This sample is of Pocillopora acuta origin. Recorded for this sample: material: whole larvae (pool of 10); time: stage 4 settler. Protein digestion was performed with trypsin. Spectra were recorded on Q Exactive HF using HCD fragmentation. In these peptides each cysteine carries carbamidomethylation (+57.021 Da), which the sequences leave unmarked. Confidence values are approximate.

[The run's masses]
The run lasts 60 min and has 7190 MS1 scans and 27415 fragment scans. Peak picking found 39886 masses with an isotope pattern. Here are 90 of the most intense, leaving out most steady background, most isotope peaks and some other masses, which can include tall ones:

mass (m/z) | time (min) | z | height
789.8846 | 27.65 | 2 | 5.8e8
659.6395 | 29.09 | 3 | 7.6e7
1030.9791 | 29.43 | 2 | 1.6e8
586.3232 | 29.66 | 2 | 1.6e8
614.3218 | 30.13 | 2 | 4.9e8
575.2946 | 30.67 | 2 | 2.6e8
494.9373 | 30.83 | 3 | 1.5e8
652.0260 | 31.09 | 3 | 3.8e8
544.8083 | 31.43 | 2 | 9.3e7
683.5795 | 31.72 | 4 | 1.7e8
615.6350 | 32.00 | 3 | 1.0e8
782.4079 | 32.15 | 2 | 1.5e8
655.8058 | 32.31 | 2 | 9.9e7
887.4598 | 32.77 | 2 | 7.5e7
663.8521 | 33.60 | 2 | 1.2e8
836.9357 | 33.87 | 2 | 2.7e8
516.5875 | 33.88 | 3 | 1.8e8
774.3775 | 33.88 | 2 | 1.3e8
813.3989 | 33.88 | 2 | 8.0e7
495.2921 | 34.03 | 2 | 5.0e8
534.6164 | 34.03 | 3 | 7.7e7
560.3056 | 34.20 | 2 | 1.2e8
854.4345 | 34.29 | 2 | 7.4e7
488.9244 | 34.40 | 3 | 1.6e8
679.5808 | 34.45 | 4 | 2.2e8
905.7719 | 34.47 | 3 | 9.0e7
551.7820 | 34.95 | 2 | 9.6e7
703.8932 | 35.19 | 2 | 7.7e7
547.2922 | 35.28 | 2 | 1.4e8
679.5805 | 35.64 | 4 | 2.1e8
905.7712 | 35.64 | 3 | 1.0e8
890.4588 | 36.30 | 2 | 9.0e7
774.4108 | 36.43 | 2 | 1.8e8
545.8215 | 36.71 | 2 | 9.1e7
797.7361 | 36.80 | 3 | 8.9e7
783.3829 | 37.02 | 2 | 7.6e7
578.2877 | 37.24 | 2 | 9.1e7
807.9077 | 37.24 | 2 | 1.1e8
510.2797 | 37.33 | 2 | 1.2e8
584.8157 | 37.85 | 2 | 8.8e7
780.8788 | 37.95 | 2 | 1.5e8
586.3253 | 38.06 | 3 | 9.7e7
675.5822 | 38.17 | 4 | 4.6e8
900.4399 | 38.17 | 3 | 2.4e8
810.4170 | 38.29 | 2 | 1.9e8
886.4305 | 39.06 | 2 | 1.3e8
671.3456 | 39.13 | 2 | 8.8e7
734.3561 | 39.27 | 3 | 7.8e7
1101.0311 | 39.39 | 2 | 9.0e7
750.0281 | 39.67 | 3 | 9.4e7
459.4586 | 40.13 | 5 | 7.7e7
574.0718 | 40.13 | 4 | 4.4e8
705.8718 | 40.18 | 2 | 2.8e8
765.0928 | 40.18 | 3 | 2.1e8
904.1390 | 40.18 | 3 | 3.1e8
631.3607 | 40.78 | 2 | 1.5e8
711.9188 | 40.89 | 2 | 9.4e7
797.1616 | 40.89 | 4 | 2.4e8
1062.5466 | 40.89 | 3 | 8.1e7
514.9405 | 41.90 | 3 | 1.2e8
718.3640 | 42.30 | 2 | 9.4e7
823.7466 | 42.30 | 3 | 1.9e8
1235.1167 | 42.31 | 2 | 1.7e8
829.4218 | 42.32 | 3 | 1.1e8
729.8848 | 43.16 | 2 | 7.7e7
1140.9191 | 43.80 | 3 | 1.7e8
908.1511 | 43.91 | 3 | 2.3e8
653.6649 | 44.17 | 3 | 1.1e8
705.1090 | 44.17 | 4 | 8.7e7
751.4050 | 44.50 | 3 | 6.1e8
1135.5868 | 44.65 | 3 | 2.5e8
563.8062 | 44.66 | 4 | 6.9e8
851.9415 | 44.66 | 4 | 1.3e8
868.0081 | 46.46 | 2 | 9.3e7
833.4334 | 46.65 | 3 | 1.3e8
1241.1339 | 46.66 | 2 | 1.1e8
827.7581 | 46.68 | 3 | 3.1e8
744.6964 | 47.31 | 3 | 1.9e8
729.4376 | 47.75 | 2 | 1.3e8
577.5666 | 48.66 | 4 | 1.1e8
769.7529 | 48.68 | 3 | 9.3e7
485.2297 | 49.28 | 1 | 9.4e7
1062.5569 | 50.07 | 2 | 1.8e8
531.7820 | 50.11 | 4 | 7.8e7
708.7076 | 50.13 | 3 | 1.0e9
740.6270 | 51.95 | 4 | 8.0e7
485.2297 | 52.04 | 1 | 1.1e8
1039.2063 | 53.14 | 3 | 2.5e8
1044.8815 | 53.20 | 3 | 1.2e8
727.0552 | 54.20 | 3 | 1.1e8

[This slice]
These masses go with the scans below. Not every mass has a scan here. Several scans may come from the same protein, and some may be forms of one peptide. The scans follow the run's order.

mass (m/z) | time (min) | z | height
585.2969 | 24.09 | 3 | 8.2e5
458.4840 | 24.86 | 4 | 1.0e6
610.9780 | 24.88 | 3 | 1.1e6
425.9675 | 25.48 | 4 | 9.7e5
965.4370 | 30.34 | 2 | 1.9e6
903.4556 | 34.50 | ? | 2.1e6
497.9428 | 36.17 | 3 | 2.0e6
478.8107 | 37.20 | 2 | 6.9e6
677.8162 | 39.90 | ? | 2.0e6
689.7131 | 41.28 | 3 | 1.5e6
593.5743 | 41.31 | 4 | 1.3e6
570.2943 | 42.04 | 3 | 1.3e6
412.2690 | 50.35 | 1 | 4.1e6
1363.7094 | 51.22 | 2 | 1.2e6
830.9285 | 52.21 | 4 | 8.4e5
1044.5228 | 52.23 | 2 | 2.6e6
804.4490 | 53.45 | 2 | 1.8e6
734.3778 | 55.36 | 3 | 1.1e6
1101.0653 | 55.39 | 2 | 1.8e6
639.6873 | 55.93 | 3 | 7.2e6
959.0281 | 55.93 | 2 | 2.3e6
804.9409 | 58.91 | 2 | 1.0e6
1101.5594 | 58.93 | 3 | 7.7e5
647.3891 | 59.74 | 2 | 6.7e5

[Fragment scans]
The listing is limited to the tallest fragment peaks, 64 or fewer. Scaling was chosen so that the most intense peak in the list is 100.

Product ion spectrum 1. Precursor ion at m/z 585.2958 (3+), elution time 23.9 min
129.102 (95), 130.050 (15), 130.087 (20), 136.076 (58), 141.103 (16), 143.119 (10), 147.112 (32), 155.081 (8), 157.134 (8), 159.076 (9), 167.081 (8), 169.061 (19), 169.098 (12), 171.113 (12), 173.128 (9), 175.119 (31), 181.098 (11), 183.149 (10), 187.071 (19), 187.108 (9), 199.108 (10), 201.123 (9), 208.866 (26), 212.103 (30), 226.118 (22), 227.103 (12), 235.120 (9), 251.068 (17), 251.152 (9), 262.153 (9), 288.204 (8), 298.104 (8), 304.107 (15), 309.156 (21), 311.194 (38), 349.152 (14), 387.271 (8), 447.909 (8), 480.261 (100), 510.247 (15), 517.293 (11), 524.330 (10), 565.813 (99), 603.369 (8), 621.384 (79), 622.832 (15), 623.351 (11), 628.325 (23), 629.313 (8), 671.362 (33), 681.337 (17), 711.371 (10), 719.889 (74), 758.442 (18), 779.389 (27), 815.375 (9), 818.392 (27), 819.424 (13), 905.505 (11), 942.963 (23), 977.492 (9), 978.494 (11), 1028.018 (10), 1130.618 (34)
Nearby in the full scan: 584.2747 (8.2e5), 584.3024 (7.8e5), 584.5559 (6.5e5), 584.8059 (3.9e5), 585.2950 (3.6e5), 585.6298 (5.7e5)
Possible sequences:
- EGEPPNPGAFHPHVLR | 99%
Protein: SAM domain-containing protein (pdam_00017898, A0A3M6TD92, Pocillopora damicornis)
Explained peaks: 155.081 is int(PG), 159.076 is a2, 169.061 is b2-H2O, 175.119 is y1, 187.071 is b2, 199.108 is int(EP-CO), 212.103 is int(PN), 226.118 is int(PGA), 227.103 is int(EP), 235.120 is int(HP), 288.204 is y2, 298.104 is b3-H2O, 309.156 is int(PPN), 311.194 is y5(2+), 387.271 is y3, 480.261 is y8-NH3(2+), 510.247 is int(PGAFH), 517.293 is y9(2+), 524.330 is y4, 565.813 is y10(2+), 621.384 is y5, 622.832 is y11(2+), 671.362 is y12(2+), 711.371 is y13-NH3(2+), 719.889 is y13(2+), 758.442 is y6, 905.505 is y7, 1130.618 is y10

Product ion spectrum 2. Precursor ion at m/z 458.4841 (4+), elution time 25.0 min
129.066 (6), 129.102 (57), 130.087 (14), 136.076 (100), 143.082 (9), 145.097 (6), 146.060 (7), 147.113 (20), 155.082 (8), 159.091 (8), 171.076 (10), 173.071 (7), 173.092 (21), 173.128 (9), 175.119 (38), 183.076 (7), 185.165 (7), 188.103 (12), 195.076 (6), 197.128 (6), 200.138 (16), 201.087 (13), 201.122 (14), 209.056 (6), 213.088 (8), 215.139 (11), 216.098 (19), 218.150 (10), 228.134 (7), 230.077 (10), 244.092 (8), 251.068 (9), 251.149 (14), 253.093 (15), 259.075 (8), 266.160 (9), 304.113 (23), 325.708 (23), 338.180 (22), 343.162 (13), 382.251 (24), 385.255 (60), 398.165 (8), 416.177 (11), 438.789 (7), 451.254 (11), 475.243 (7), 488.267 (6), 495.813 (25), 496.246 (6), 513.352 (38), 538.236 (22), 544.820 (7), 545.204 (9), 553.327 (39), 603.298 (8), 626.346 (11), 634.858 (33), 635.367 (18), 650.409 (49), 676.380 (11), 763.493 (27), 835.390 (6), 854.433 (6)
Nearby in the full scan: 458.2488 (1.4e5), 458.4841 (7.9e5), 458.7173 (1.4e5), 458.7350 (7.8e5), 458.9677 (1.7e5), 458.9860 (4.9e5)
Possible sequences:
- NTAEM(ox)YDNILHKPLR | 99%
Protein: Uncharacterized protein (PMEA_00004075, A0AAU9WED0, Pocillopora meandrina)
Explained peaks: 136.076 is imm(Y), 145.097 is int(TA-CO), 155.082 is int(TA-H2O), 173.092 is int(TA), 175.119 is y1, 183.076 is int(AE-H2O), 188.103 is a2, 200.138 is int(NI-CO), 201.087 is int(AE), 216.098 is b2, 228.134 is int(NI), 230.077 is int(DN), 251.149 is int(LH), 266.160 is int(HK), 325.708 is y5(2+), 343.162 is int(DNI), 382.251 is y6(2+), 385.255 is y3, 398.165 is b4-H2O, 416.177 is b4, 438.789 is y7(2+), 495.813 is y8(2+), 513.352 is y4, 545.204 is b5-H2O, 553.327 is y9(2+), 626.346 is y10-NH3(2+), 634.858 is y10(2+), 650.409 is y5, 763.493 is y6

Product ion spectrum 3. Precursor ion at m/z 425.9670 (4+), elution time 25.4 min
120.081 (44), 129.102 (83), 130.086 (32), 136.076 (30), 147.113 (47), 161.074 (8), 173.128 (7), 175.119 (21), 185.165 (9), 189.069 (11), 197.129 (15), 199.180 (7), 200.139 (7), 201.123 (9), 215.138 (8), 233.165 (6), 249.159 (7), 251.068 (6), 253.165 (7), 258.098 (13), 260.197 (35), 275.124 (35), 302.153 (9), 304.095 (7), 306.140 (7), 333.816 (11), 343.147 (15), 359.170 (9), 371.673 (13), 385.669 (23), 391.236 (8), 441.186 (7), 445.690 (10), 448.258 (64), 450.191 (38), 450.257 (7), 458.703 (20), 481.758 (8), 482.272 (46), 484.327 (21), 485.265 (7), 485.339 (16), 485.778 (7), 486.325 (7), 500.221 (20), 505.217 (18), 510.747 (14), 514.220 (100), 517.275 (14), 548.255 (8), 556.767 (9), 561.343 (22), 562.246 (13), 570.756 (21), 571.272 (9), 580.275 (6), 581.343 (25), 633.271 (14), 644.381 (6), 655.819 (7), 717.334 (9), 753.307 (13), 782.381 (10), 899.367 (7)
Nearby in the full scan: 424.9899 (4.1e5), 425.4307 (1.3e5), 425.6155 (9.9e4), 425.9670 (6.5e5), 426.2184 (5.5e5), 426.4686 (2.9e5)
Possible sequences:
- HHTGEAHEQLLGMLK | 99%
Protein: UDENN domain-containing protein (PMEA_00014184, A0AAU9WZ70, Pocillopora meandrina)
Explained peaks: 129.102 is y1-H2O, 130.086 is y1-NH3, 147.113 is y1, 161.074 is int(GM-CO), 189.069 is int(GM), 260.197 is y2, 275.124 is b2, 302.153 is int(LGM), 343.147 is b9(3+), 385.669 is b7(2+), 391.236 is y3, 441.186 is b8-H2O(2+), 448.258 is y4, 450.191 is b8(2+), 505.217 is b9-H2O(2+), 514.220 is b9(2+), 561.343 is y5, 570.756 is b10(2+), 633.271 is b6, 655.819 is b12(2+), 899.367 is b8

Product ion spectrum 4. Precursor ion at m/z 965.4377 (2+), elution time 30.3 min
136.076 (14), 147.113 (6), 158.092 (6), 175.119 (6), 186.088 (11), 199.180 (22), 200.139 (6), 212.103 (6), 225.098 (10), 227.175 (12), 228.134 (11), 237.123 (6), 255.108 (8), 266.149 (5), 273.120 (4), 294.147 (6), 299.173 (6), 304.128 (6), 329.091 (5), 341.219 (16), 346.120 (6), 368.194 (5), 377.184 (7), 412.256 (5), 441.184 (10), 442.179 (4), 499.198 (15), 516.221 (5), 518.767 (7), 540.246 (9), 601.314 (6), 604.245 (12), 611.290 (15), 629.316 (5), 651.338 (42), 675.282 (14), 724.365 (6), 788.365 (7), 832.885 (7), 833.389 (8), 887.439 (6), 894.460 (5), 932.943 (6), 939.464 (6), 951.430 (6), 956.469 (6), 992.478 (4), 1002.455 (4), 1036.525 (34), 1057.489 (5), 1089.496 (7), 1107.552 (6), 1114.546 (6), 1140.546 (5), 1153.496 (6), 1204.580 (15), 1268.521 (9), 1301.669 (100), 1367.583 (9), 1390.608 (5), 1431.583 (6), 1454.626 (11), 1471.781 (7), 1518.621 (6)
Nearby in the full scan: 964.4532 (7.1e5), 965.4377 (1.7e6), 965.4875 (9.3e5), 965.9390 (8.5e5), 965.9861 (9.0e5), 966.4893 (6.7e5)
Possible sequences:
- TYPNSCTLEVEACISGK with an M+1 precursor | 50%
Protein: Uncharacterized protein (pdam_00007389, A0A3M6V680, Pocillopora damicornis), if the peptide is right
Explained peaks: 136.076 is imm(Y), 147.113 is y1, 237.123 is a2, 832.885 is y15(2+), 833.389 is y15(2+) M+1, 992.478 is y9

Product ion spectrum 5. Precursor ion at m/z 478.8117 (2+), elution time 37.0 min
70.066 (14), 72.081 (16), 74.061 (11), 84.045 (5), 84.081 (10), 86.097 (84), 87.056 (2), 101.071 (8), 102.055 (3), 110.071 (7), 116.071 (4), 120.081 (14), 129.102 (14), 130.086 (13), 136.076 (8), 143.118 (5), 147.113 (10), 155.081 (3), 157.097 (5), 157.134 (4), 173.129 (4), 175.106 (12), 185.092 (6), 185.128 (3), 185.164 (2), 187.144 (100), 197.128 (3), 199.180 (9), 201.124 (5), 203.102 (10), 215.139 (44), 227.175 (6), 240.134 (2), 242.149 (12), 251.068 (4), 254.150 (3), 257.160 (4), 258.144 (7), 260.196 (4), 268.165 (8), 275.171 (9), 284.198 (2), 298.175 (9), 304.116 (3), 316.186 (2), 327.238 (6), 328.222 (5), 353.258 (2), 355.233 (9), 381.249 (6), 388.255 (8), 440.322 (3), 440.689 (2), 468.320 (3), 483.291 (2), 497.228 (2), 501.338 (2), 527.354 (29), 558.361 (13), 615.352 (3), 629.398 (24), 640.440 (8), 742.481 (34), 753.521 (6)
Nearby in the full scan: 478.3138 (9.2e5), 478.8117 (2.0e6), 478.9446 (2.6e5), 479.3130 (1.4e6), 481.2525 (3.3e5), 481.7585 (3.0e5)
Possible sequences:
- TLLAGLLQK | 99%
Protein: Uncharacterized protein (PMEA_00004075, A0AAU9WED0, Pocillopora meandrina)
Explained peaks: 74.061 is a1, 84.045 is imm(Q-NH3), 84.081 is imm(K-NH3), 86.097 is imm(L/I), 101.071 is imm(Q), 129.102 is y1-H2O, 130.086 is y1-NH3, 147.113 is y1, 157.134 is int(LA-CO), 185.128 is int(LA), 187.144 is a2, 197.128 is b2-H2O, 199.180 is int(LL-CO), 215.139 is b2, 227.175 is int(LL), 242.149 is int(LQ), 257.160 is y2-H2O, 258.144 is y2-NH3, 275.171 is y2, 284.198 is int(GLL), 328.222 is b3, 355.233 is int(LLQ), 381.249 is b4-H2O, 388.255 is y3, 501.338 is y4, 558.361 is y5, 629.398 is y6, 742.481 is y7

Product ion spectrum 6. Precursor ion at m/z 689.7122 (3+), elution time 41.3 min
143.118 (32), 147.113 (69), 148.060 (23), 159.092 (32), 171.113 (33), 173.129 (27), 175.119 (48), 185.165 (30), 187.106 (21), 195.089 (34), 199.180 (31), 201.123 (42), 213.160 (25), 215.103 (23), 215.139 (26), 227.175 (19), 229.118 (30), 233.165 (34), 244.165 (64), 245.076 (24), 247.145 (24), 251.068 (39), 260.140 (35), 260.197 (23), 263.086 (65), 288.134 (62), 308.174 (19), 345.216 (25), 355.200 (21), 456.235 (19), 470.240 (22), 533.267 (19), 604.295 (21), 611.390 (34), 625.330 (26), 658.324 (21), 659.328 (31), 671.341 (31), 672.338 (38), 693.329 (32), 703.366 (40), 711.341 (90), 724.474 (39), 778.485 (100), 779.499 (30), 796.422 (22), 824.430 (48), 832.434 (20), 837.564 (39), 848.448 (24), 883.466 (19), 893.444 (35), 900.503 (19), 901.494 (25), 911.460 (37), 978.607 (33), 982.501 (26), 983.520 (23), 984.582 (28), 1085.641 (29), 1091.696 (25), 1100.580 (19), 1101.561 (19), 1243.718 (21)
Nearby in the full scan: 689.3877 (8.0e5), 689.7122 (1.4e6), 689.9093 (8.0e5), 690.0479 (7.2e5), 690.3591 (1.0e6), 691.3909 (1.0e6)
Possible sequences:
- HGLATSSGLSATM(ox)LLTHLLK | 99%
Protein: cystathionine gamma-lyase (PMEA_00006801, A0AAU9WFW6, Pocillopora meandrina)
Explained peaks: 147.113 is y1, 195.089 is b2, 260.197 is y2, 308.174 is b3, 456.235 is b10(2+), 533.267 is b12-H2O(2+), 611.390 is y5, 672.338 is b14(2+), 693.329 is b8-H2O, 711.341 is b8, 724.474 is y6, 824.430 is b9, 837.564 is y7, 883.466 is a10, 893.444 is b10-H2O, 911.460 is b10, 982.501 is b11, 984.582 is y8, 1085.641 is y9, 1243.718 is y11

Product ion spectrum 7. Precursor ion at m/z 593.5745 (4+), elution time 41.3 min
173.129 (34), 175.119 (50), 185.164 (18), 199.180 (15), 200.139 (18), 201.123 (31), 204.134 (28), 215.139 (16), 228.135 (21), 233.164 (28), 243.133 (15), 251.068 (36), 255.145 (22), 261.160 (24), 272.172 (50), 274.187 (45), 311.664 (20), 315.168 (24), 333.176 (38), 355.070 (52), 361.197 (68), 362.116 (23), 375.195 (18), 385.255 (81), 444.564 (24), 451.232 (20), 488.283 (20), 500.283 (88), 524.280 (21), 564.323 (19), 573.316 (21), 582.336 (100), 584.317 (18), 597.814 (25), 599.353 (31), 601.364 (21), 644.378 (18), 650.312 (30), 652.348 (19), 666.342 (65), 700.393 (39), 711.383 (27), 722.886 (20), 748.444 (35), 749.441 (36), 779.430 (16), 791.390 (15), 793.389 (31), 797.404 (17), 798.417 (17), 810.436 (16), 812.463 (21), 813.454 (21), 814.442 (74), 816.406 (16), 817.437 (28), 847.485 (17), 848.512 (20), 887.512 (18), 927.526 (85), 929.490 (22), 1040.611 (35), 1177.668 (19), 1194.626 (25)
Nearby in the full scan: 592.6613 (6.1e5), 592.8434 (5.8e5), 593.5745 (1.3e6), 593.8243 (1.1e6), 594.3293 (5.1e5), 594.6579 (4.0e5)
Possible sequences:
- ELLTRSNIIDCLADEAILRR | 90%
Protein: Protein kinase domain-containing protein (pdam_00022591, A0A3M6UTZ1, Pocillopora damicornis)
Explained peaks: 175.119 is y1, 215.139 is a2, 243.133 is b2, 315.168 is int(SNI), 444.564 is y11(3+), 666.342 is y11(2+), 700.393 is b6, 722.886 is y12(2+), 779.430 is y13(2+), 797.404 is b7-NH3, 814.442 is b7, 927.526 is b8, 1040.611 is b9

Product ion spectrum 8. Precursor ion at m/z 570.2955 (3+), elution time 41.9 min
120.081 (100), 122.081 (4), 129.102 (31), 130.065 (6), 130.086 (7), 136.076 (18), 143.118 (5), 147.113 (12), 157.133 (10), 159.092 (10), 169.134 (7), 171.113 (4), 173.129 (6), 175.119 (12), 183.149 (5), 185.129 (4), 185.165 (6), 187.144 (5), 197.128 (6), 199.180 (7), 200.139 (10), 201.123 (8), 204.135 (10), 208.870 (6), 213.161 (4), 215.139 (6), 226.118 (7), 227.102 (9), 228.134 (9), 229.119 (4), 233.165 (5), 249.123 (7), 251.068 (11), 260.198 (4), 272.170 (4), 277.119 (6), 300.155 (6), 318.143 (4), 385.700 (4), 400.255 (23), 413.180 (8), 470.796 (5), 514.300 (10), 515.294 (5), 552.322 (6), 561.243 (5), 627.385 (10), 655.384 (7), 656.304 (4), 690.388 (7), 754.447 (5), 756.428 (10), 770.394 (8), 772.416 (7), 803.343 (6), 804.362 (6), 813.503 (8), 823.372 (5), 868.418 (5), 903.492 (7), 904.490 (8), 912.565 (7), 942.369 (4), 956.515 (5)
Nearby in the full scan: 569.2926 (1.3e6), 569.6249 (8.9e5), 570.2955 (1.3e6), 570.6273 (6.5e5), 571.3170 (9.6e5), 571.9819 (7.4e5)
Possible sequences:
- KQM(ox)TGFGGMVTFFIK with an M+1 precursor | 60%
- KQMTGFGGM(ox)VTFFIK with an M+1 precursor | 5%
Localization is not certain.
Protein: cystathionine gamma-lyase (PMEA_00006801, A0AAU9WFW6, Pocillopora meandrina), if the peptide is right
Explained peaks under the best match: 120.081 is b2-H2O(2+), 129.102 is y1-H2O, 130.086 is y1-NH3, 147.113 is y1, 204.135 is y3(2+), 260.198 is y2, 655.384 is y5, 754.447 is y6, 823.372 is b8

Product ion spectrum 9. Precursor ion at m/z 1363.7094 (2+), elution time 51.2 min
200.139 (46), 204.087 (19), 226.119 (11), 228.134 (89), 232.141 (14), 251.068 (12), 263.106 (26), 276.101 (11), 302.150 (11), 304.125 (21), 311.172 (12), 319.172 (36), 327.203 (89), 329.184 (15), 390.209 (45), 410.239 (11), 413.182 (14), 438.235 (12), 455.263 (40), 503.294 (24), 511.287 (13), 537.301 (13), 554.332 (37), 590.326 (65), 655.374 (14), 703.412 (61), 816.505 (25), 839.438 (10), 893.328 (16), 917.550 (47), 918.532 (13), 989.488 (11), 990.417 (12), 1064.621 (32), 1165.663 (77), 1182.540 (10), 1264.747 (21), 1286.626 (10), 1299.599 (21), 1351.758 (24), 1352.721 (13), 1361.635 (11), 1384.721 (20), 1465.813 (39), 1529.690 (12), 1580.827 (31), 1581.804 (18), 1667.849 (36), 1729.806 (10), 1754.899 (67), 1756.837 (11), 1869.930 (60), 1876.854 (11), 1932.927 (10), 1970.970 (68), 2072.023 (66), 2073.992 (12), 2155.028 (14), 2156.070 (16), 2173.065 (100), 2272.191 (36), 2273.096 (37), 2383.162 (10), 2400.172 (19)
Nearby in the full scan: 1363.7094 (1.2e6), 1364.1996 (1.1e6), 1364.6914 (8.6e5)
Possible sequences:
- NLVQVTTTDSSDNSVTFTILSLASGR | 90%
Protein: Nucleoplasmin core domain-containing protein (pdam_00005019, A0A3M6UVH4, Pocillopora damicornis)
Explained peaks: 200.139 is a2, 228.134 is b2, 232.141 is y2, 302.150 is y3-NH3, 311.172 is int(QVT-H2O), 319.172 is y3, 327.203 is b3, 329.184 is int(QVT), 390.209 is y4, 438.235 is b4-NH3, 455.263 is b4, 503.294 is y5, 537.301 is b5-NH3, 554.332 is b5, 590.326 is y6, 655.374 is b6, 703.412 is y7, 816.505 is y8, 917.550 is y9, 1064.621 is y10, 1165.663 is y11, 1264.747 is y12, 1351.758 is y13, 1465.813 is y14, 1580.827 is y15, 1667.849 is y16, 1754.899 is y17, 1869.930 is y18, 1970.970 is y19, 2072.023 is y20, 2155.028 is y21-H2O, 2156.070 is y21-NH3, 2173.065 is y21, 2383.162 is y23-NH3, 2400.172 is y23

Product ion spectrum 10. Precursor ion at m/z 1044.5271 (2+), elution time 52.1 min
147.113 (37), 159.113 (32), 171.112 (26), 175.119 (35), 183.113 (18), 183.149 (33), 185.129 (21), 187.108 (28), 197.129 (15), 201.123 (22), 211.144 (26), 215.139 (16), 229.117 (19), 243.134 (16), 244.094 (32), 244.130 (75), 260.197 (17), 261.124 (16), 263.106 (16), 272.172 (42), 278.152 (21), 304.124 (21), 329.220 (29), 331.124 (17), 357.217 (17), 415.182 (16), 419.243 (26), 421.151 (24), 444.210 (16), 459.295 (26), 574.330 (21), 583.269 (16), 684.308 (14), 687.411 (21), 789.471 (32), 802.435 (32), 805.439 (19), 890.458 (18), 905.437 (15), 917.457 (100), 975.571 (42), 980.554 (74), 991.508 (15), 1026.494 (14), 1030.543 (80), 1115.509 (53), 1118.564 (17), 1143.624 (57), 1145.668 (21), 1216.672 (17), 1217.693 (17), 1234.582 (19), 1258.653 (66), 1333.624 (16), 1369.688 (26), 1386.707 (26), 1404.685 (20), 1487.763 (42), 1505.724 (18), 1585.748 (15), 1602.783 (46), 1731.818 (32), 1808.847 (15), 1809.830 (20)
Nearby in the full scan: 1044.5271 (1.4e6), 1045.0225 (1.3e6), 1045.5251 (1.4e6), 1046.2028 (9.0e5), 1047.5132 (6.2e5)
Possible sequences:
- SVGLEDTQDLIDDLDQALK | 99%
Protein: cystathionine gamma-lyase (PMEA_00006801, A0AAU9WFW6, Pocillopora meandrina)
Explained peaks: 147.113 is y1, 159.113 is a2, 171.112 is int(GL), 185.129 is int(AL), 187.108 is b2, 201.123 is int(DL-CO), 215.139 is int(LE-CO), 229.117 is int(DL), 243.134 is int(LE), 244.094 is int(QD), 244.130 is b3, 260.197 is y2, 329.220 is a4, 357.217 is b4, 415.182 is int(GLED), 459.295 is y4, 574.330 is y5, 583.269 is b6-H2O, 687.411 is y6, 802.435 is y7, 917.457 is y8, 1030.543 is y9, 1143.624 is y10, 1258.653 is y11, 1369.688 is y12-NH3, 1386.707 is y12, 1487.763 is y13, 1585.748 is y14-NH3, 1602.783 is y14, 1731.818 is y15

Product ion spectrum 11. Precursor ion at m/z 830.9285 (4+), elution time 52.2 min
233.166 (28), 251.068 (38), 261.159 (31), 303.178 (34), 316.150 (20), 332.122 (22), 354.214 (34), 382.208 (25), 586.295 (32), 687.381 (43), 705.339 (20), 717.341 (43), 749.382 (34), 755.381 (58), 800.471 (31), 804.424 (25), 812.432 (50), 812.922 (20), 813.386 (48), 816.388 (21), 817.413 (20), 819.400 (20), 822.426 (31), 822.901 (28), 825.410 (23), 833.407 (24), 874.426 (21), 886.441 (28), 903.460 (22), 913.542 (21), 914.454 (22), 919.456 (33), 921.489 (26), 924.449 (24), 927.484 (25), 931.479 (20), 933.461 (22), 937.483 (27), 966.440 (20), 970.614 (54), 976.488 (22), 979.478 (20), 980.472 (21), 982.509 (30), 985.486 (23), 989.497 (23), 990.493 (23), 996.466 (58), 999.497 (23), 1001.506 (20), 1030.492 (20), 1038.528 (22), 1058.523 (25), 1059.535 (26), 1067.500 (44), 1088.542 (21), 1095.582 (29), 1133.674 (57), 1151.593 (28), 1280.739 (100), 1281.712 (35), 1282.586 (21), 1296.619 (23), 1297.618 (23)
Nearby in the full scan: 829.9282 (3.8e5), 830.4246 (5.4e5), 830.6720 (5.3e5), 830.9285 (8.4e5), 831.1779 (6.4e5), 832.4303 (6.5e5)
Possible sequences: no reliable match

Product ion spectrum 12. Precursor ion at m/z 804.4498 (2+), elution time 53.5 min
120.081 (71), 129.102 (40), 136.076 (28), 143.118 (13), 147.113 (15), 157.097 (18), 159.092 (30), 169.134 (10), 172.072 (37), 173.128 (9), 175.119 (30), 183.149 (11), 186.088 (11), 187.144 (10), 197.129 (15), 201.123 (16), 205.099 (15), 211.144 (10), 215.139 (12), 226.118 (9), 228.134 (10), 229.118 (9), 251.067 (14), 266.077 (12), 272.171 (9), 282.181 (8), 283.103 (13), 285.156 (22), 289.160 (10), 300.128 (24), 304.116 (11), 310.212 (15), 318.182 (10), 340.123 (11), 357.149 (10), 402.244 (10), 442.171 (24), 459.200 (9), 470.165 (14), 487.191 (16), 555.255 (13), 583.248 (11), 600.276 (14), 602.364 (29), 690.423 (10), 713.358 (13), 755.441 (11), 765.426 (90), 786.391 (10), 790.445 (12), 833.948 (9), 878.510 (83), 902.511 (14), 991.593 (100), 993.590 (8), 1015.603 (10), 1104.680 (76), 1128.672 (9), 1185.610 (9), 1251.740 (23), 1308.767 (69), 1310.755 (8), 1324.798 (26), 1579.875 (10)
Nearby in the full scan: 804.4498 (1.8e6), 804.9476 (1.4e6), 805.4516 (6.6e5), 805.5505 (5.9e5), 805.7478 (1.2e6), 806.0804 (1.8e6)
Possible sequences:
- NGQGFLLIYSLLNR | 99%
Protein: small monomeric GTPase (pdam_00012935, A0A3M6TVZ0, Pocillopora damicornis)
Explained peaks: 120.081 is imm(F), 136.076 is imm(Y), 172.072 is b2, 173.128 is int(SL-CO), 175.119 is y1, 186.088 is int(GQ), 201.123 is int(SL), 228.134 is int(LN), 283.103 is b3-NH3, 289.160 is y2, 300.128 is b3, 318.182 is int(GFL), 340.123 is b4-NH3, 357.149 is b4, 402.244 is y3, 487.191 is b5-NH3, 600.276 is b6-NH3, 602.364 is y5, 713.358 is b7-NH3, 765.426 is y6, 878.510 is y7, 991.593 is y8, 1104.680 is y9, 1251.740 is y10, 1308.767 is y11

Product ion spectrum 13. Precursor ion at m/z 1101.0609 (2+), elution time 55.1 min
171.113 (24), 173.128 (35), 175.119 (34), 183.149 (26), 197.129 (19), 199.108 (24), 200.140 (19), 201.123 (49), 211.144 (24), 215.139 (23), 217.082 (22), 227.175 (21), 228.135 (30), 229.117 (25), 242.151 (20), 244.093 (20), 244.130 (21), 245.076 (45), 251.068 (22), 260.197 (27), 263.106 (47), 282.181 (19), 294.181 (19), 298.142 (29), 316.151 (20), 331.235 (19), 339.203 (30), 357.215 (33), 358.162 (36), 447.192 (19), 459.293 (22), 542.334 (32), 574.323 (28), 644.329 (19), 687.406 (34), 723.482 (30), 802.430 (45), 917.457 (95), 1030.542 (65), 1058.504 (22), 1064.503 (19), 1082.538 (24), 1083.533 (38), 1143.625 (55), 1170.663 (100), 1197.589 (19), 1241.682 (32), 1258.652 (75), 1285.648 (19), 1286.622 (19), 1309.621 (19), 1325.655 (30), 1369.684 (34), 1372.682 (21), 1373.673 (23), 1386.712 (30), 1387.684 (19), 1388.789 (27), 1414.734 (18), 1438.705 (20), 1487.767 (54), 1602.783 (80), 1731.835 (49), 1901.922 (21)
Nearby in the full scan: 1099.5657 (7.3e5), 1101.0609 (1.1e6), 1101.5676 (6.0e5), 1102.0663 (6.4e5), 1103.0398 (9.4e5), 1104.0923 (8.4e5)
Against scan 10, this peptide measures about 113.07 Da heavier. Recurring here: that scan's y8, y9, y10, y11, y12, y13, y14 and y15.
Possible sequences:
- LSVGLEDTQDLIDDLDQALK | 99%
Protein: cystathionine gamma-lyase (PMEA_00006801, A0AAU9WFW6, Pocillopora meandrina)
Explained peaks: 171.113 is int(GL), 173.128 is a2, 201.123 is b2, 217.082 is int(DT), 227.175 is int(LI), 229.117 is int(DL), 244.093 is int(QD), 244.130 is int(SVG), 245.076 is int(ED), 260.197 is y2, 282.181 is b3-H2O, 331.235 is y3, 339.203 is b4-H2O, 357.215 is b4, 358.162 is int(LED), 459.293 is y4, 574.323 is y5, 687.406 is y6, 802.430 is y7, 917.457 is y8, 1030.542 is y9, 1058.504 is b10, 1143.625 is y10, 1258.652 is y11, 1369.684 is y12-NH3, 1386.712 is y12, 1487.767 is y13, 1602.783 is y14, 1731.835 is y15, 1901.922 is y17

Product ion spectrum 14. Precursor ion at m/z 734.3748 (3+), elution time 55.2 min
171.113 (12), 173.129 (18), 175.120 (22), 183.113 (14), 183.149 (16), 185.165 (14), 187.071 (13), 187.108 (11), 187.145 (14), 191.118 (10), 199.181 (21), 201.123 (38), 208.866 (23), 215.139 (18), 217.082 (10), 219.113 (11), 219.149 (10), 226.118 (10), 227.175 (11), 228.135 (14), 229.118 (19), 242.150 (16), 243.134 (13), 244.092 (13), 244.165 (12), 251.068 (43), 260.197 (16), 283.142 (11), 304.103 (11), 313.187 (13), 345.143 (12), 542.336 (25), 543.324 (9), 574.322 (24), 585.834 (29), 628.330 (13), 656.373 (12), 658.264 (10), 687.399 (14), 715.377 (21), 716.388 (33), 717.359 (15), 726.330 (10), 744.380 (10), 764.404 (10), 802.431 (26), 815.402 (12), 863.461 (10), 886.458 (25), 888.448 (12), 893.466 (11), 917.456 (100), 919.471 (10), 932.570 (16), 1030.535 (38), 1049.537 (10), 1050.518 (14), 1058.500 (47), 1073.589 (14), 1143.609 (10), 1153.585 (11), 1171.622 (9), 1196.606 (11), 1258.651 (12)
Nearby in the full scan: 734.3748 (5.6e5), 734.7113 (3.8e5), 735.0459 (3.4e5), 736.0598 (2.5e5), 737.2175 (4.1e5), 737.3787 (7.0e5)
The same neutral mass as scan 13, at another charge and at about the same time. The peaks in common include that scan's y2, y5, y6, y7, y8, y9, y10 and y11.
Possible sequences:
- LSVGLEDTQDLIDDLDQALK | 99%
Protein: cystathionine gamma-lyase (PMEA_00006801, A0AAU9WFW6, Pocillopora meandrina)
Explained peaks: 173.129 is a2, 183.113 is b2-H2O, 201.123 is b2, 260.197 is y2, 313.187 is int(QAL), 345.143 is int(DTQ), 574.322 is y5, 687.399 is y6, 744.380 is y13(2+), 802.431 is y7, 815.402 is b8, 917.456 is y8, 1030.535 is y9, 1058.500 is b10, 1143.609 is y10, 1153.585 is b11-H2O, 1258.651 is y11

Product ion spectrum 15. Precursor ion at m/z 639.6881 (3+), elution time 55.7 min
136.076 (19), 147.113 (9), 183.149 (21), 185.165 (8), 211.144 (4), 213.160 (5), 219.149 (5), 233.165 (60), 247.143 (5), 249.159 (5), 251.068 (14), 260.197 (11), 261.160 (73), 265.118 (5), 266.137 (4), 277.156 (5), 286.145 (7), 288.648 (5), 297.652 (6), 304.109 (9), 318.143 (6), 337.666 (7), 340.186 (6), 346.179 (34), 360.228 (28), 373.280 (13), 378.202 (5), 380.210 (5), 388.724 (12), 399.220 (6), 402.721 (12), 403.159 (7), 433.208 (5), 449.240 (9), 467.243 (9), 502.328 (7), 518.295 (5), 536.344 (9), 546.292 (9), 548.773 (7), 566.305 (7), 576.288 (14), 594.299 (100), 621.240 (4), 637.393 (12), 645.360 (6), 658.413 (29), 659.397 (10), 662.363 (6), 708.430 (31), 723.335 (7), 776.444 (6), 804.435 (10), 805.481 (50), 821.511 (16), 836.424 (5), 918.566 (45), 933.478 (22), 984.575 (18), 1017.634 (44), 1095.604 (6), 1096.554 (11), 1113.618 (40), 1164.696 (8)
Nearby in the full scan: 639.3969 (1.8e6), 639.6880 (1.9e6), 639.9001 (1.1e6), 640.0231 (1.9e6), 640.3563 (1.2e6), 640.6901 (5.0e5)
Possible sequences:
- ERPPNPIEYLATYLLK | 99%
Protein: Haloacid dehalogenase-like hydrolase domain-containing protein 3 (pdam_00022297, A0A3M6TEJ9, Pocillopora damicornis)
Explained peaks: 136.076 is imm(Y), 147.113 is y1, 183.149 is int(PI-CO), 211.144 is int(PI), 249.159 is int(YL-CO), 260.197 is y2, 265.118 is int(TY), 277.156 is int(YL), 288.648 is b5-H2O(2+), 297.652 is b5(2+), 337.666 is b6-NH3(2+), 340.186 is int(PIE), 346.179 is b6(2+), 373.280 is y3, 378.202 is int(TYL), 402.721 is b7(2+), 449.240 is int(YLAT), 467.243 is b8(2+), 536.344 is y4, 548.773 is b9(2+), 566.305 is a5, 576.288 is b5-H2O, 594.299 is b5, 637.393 is y5, 708.430 is y6, 776.444 is a7, 804.435 is b7, 821.511 is y7, 933.478 is b8, 984.575 is y8, 1095.604 is y9-H2O, 1113.618 is y9
Likely also present: IFVLFGVEILK/2 at m/z 639.40, with 261.160 is b2, 360.228 is b3, 658.413 is y6, 805.481 is y7, 918.566 is y8, 1017.634 is y9, 1164.696 is y10

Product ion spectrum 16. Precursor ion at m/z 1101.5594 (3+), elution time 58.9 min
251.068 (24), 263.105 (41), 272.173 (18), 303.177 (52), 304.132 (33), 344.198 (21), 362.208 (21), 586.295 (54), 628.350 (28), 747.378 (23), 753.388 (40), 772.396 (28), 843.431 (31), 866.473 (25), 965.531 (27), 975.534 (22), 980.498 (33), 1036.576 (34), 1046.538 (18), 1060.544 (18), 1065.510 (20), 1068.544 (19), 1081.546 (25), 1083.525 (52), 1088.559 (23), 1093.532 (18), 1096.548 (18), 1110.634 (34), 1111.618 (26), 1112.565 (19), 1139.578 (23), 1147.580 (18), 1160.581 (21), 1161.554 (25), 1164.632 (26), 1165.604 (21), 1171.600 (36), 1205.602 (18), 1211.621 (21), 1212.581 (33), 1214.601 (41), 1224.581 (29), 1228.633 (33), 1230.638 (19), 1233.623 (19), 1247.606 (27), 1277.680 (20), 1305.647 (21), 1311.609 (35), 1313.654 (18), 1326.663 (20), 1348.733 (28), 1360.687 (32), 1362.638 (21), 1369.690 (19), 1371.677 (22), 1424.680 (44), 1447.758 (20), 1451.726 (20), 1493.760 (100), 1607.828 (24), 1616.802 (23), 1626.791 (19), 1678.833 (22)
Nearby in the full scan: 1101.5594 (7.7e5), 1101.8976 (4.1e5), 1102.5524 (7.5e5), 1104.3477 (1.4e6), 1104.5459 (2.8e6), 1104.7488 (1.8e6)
Possible sequences:
- LFTLAESLGGFESLTELPAIMTHASVPADQR with an M+1 precursor | 90%
Protein: cystathionine gamma-lyase (PMEA_00006801, A0AAU9WFW6, Pocillopora meandrina)
Explained peaks: 303.177 is y2, 344.198 is b3-H2O, 362.208 is b3, 586.295 is y5, 747.378 is y14(2+), 772.396 is y7, 843.431 is y8, 980.498 is y9, 1081.546 is y10, 1205.602 is y23-NH3(2+), 1212.581 is y11, 1305.647 is y25-NH3(2+), 1369.690 is y26-H2O(2+), 1447.758 is b14-H2O, 1493.760 is y14

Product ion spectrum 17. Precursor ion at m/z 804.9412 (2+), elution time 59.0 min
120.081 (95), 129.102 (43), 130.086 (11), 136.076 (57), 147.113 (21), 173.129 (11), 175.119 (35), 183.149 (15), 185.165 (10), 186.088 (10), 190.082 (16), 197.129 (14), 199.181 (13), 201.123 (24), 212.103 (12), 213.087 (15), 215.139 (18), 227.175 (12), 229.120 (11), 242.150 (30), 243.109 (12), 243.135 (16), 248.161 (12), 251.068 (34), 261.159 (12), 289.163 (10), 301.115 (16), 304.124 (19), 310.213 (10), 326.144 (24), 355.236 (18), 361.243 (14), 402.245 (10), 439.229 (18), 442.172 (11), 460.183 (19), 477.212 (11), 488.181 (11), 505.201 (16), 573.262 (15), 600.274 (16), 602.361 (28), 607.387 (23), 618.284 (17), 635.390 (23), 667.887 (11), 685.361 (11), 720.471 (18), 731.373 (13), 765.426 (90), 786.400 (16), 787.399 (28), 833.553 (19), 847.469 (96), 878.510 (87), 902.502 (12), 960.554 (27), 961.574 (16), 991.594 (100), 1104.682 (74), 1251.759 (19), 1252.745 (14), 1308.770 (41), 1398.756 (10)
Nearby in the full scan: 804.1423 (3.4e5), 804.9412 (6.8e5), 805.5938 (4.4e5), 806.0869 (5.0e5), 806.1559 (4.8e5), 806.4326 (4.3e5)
Relative to scan 12, the neutral mass is about 0.98 Da heavier. Recurring here: that scan's y3, y5, y6, y7, y8, y9, y10 and y11. Moved by the same mass: scan 12's b3 to 301.115.
Possible sequences:
- N(deam)GQGFLLIYSLLNR | 95%
- NGQ(deam)GFLLIYSLLNR | 5%
Localization is not certain.
Protein: small monomeric GTPase (pdam_00012935, A0A3M6TVZ0, Pocillopora damicornis)
Explained peaks under the best match: 120.081 is imm(F), 136.076 is imm(Y), 173.129 is int(SL-CO), 175.119 is y1, 186.088 is int(GQ), 199.181 is int(LL-CO), 201.123 is int(SL), 227.175 is int(LL), 243.109 is int(GQG), 261.159 is int(FL), 289.163 is y2, 301.115 is b3, 402.245 is y3, 477.212 is a5, 488.181 is b5-NH3, 505.201 is b5, 600.274 is b6-H2O, 602.361 is y5, 618.284 is b6, 731.373 is b7, 765.426 is y6, 878.510 is y7, 991.594 is y8, 1104.682 is y9, 1251.759 is y10, 1308.770 is y11

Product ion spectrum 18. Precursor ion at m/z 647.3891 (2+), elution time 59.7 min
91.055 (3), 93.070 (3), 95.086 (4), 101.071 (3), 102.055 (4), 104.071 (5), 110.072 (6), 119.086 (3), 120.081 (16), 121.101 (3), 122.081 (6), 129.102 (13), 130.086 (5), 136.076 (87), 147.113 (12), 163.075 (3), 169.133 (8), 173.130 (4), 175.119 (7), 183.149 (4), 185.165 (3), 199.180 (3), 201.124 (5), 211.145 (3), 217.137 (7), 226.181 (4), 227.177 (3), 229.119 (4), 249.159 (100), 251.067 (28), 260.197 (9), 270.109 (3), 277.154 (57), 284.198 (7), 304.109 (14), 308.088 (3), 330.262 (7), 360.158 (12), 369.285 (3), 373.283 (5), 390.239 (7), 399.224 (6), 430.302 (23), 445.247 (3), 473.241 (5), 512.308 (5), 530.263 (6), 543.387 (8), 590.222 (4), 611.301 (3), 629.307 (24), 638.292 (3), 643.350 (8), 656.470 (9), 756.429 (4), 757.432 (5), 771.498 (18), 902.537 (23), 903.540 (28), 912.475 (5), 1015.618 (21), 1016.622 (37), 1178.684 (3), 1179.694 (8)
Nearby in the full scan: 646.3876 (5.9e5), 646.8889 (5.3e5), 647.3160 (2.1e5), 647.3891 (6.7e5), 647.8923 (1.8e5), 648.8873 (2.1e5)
Possible sequences:
- LYLMDLIGLLK with an M+2 precursor | 99%
Protein: SAM domain-containing protein (pdam_00017898, A0A3M6TD92, Pocillopora damicornis)
Explained peaks: 129.102 is y1-H2O, 130.086 is y1-NH3, 136.076 is imm(Y), 147.113 is y1, 199.180 is int(LI-CO), 201.124 is int(DL-CO), 227.177 is int(LI), 229.119 is int(DL), 249.159 is a2, 260.197 is y2, 277.154 is b2, 284.198 is int(LIG), 360.158 is int(LMD), 373.283 is y3, 390.239 is b3, 399.224 is int(DLIG), 430.302 is y4, 473.241 is int(LMDL), 543.387 is y5, 656.470 is y6, 771.498 is y7, 902.537 is y8, 903.540 is y8 M+1, 1015.618 is y9, 1016.622 is y9 M+1, 1178.684 is y10, 1179.694 is y10 M+1

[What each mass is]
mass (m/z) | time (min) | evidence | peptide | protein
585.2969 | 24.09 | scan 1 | EGEPPNPGAFHPHVLR | SAM domain-containing protein (A0A3M6TD92)
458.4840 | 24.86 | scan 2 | NTAEM(ox)YDNILHKPLR | Uncharacterized protein (A0AAU9WED0)
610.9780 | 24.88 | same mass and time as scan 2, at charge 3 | NTAEM(ox)YDNILHKPLR | Uncharacterized protein (A0AAU9WED0)
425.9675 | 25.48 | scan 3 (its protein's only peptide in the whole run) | HHTGEAHEQLLGMLK | UDENN domain-containing protein (A0AAU9WZ70) (rests on one peptide)
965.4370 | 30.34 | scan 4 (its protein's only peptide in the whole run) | TYPNSCTLEVEACISGK with an M+1 precursor (uncertain) | Uncharacterized protein (A0A3M6V680), if the peptide is right (rests on one peptide)
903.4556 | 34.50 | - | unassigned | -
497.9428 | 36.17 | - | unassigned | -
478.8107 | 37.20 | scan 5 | TLLAGLLQK | Uncharacterized protein (A0AAU9WED0)
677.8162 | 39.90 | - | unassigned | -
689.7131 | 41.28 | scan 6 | HGLATSSGLSATM(ox)LLTHLLK | cystathionine gamma-lyase (A0AAU9WFW6)
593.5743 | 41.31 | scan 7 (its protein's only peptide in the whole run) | ELLTRSNIIDCLADEAILRR | Protein kinase domain-containing protein (A0A3M6UTZ1) (rests on one peptide)
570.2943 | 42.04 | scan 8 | KQM(ox)TGFGGMVTFFIK with an M+1 precursor (uncertain) | cystathionine gamma-lyase (A0AAU9WFW6), if the peptide is right
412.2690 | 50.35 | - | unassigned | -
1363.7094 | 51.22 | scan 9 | NLVQVTTTDSSDNSVTFTILSLASGR | Nucleoplasmin core domain-containing protein (A0A3M6UVH4)
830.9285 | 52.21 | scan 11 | unassigned | -
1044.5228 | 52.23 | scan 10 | SVGLEDTQDLIDDLDQALK | cystathionine gamma-lyase (A0AAU9WFW6)
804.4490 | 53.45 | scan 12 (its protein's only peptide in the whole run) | NGQGFLLIYSLLNR | small monomeric GTPase (A0A3M6TVZ0) (rests on one peptide)
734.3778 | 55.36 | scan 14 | LSVGLEDTQDLIDDLDQALK | cystathionine gamma-lyase (A0AAU9WFW6)
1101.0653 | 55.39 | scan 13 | LSVGLEDTQDLIDDLDQALK | cystathionine gamma-lyase (A0AAU9WFW6)
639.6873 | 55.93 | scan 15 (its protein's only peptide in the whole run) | ERPPNPIEYLATYLLK | Haloacid dehalogenase-like hydrolase domain-containing protein 3 (A0A3M6TEJ9) (rests on one peptide)
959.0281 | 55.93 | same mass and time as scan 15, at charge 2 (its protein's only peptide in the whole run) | ERPPNPIEYLATYLLK | Haloacid dehalogenase-like hydrolase domain-containing protein 3 (A0A3M6TEJ9) (rests on one peptide)
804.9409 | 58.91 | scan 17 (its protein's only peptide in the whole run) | N(deam)GQGFLLIYSLLNR (site uncertain) | small monomeric GTPase (A0A3M6TVZ0) (rests on one peptide)
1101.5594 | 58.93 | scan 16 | LFTLAESLGGFESLTELPAIMTHASVPADQR with an M+1 precursor | cystathionine gamma-lyase (A0AAU9WFW6)
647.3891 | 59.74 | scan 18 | LYLMDLIGLLK with an M+2 precursor | SAM domain-containing protein (A0A3M6TD92)

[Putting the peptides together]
- Scans 1 and 18: 2 peptides of SAM domain-containing protein (pdam_00017898, A0A3M6TD92, Pocillopora damicornis). These scans cover residues 105-115 and 227-242 of its 266 residues.
- Scans 2 and 5: 2 peptides of Uncharacterized protein (PMEA_00004075, A0AAU9WED0, Pocillopora meandrina). These scans cover residues 359-373 and 384-392 of its 489 residues.
- Scans 6, 10, 13, 14 and 16: 4 peptides of cystathionine gamma-lyase (PMEA_00006801, A0AAU9WFW6, Pocillopora meandrina). These scans cover residues 110-129, 362-392 and 404-423 of its 431 residues. Scan 8 may belong here too.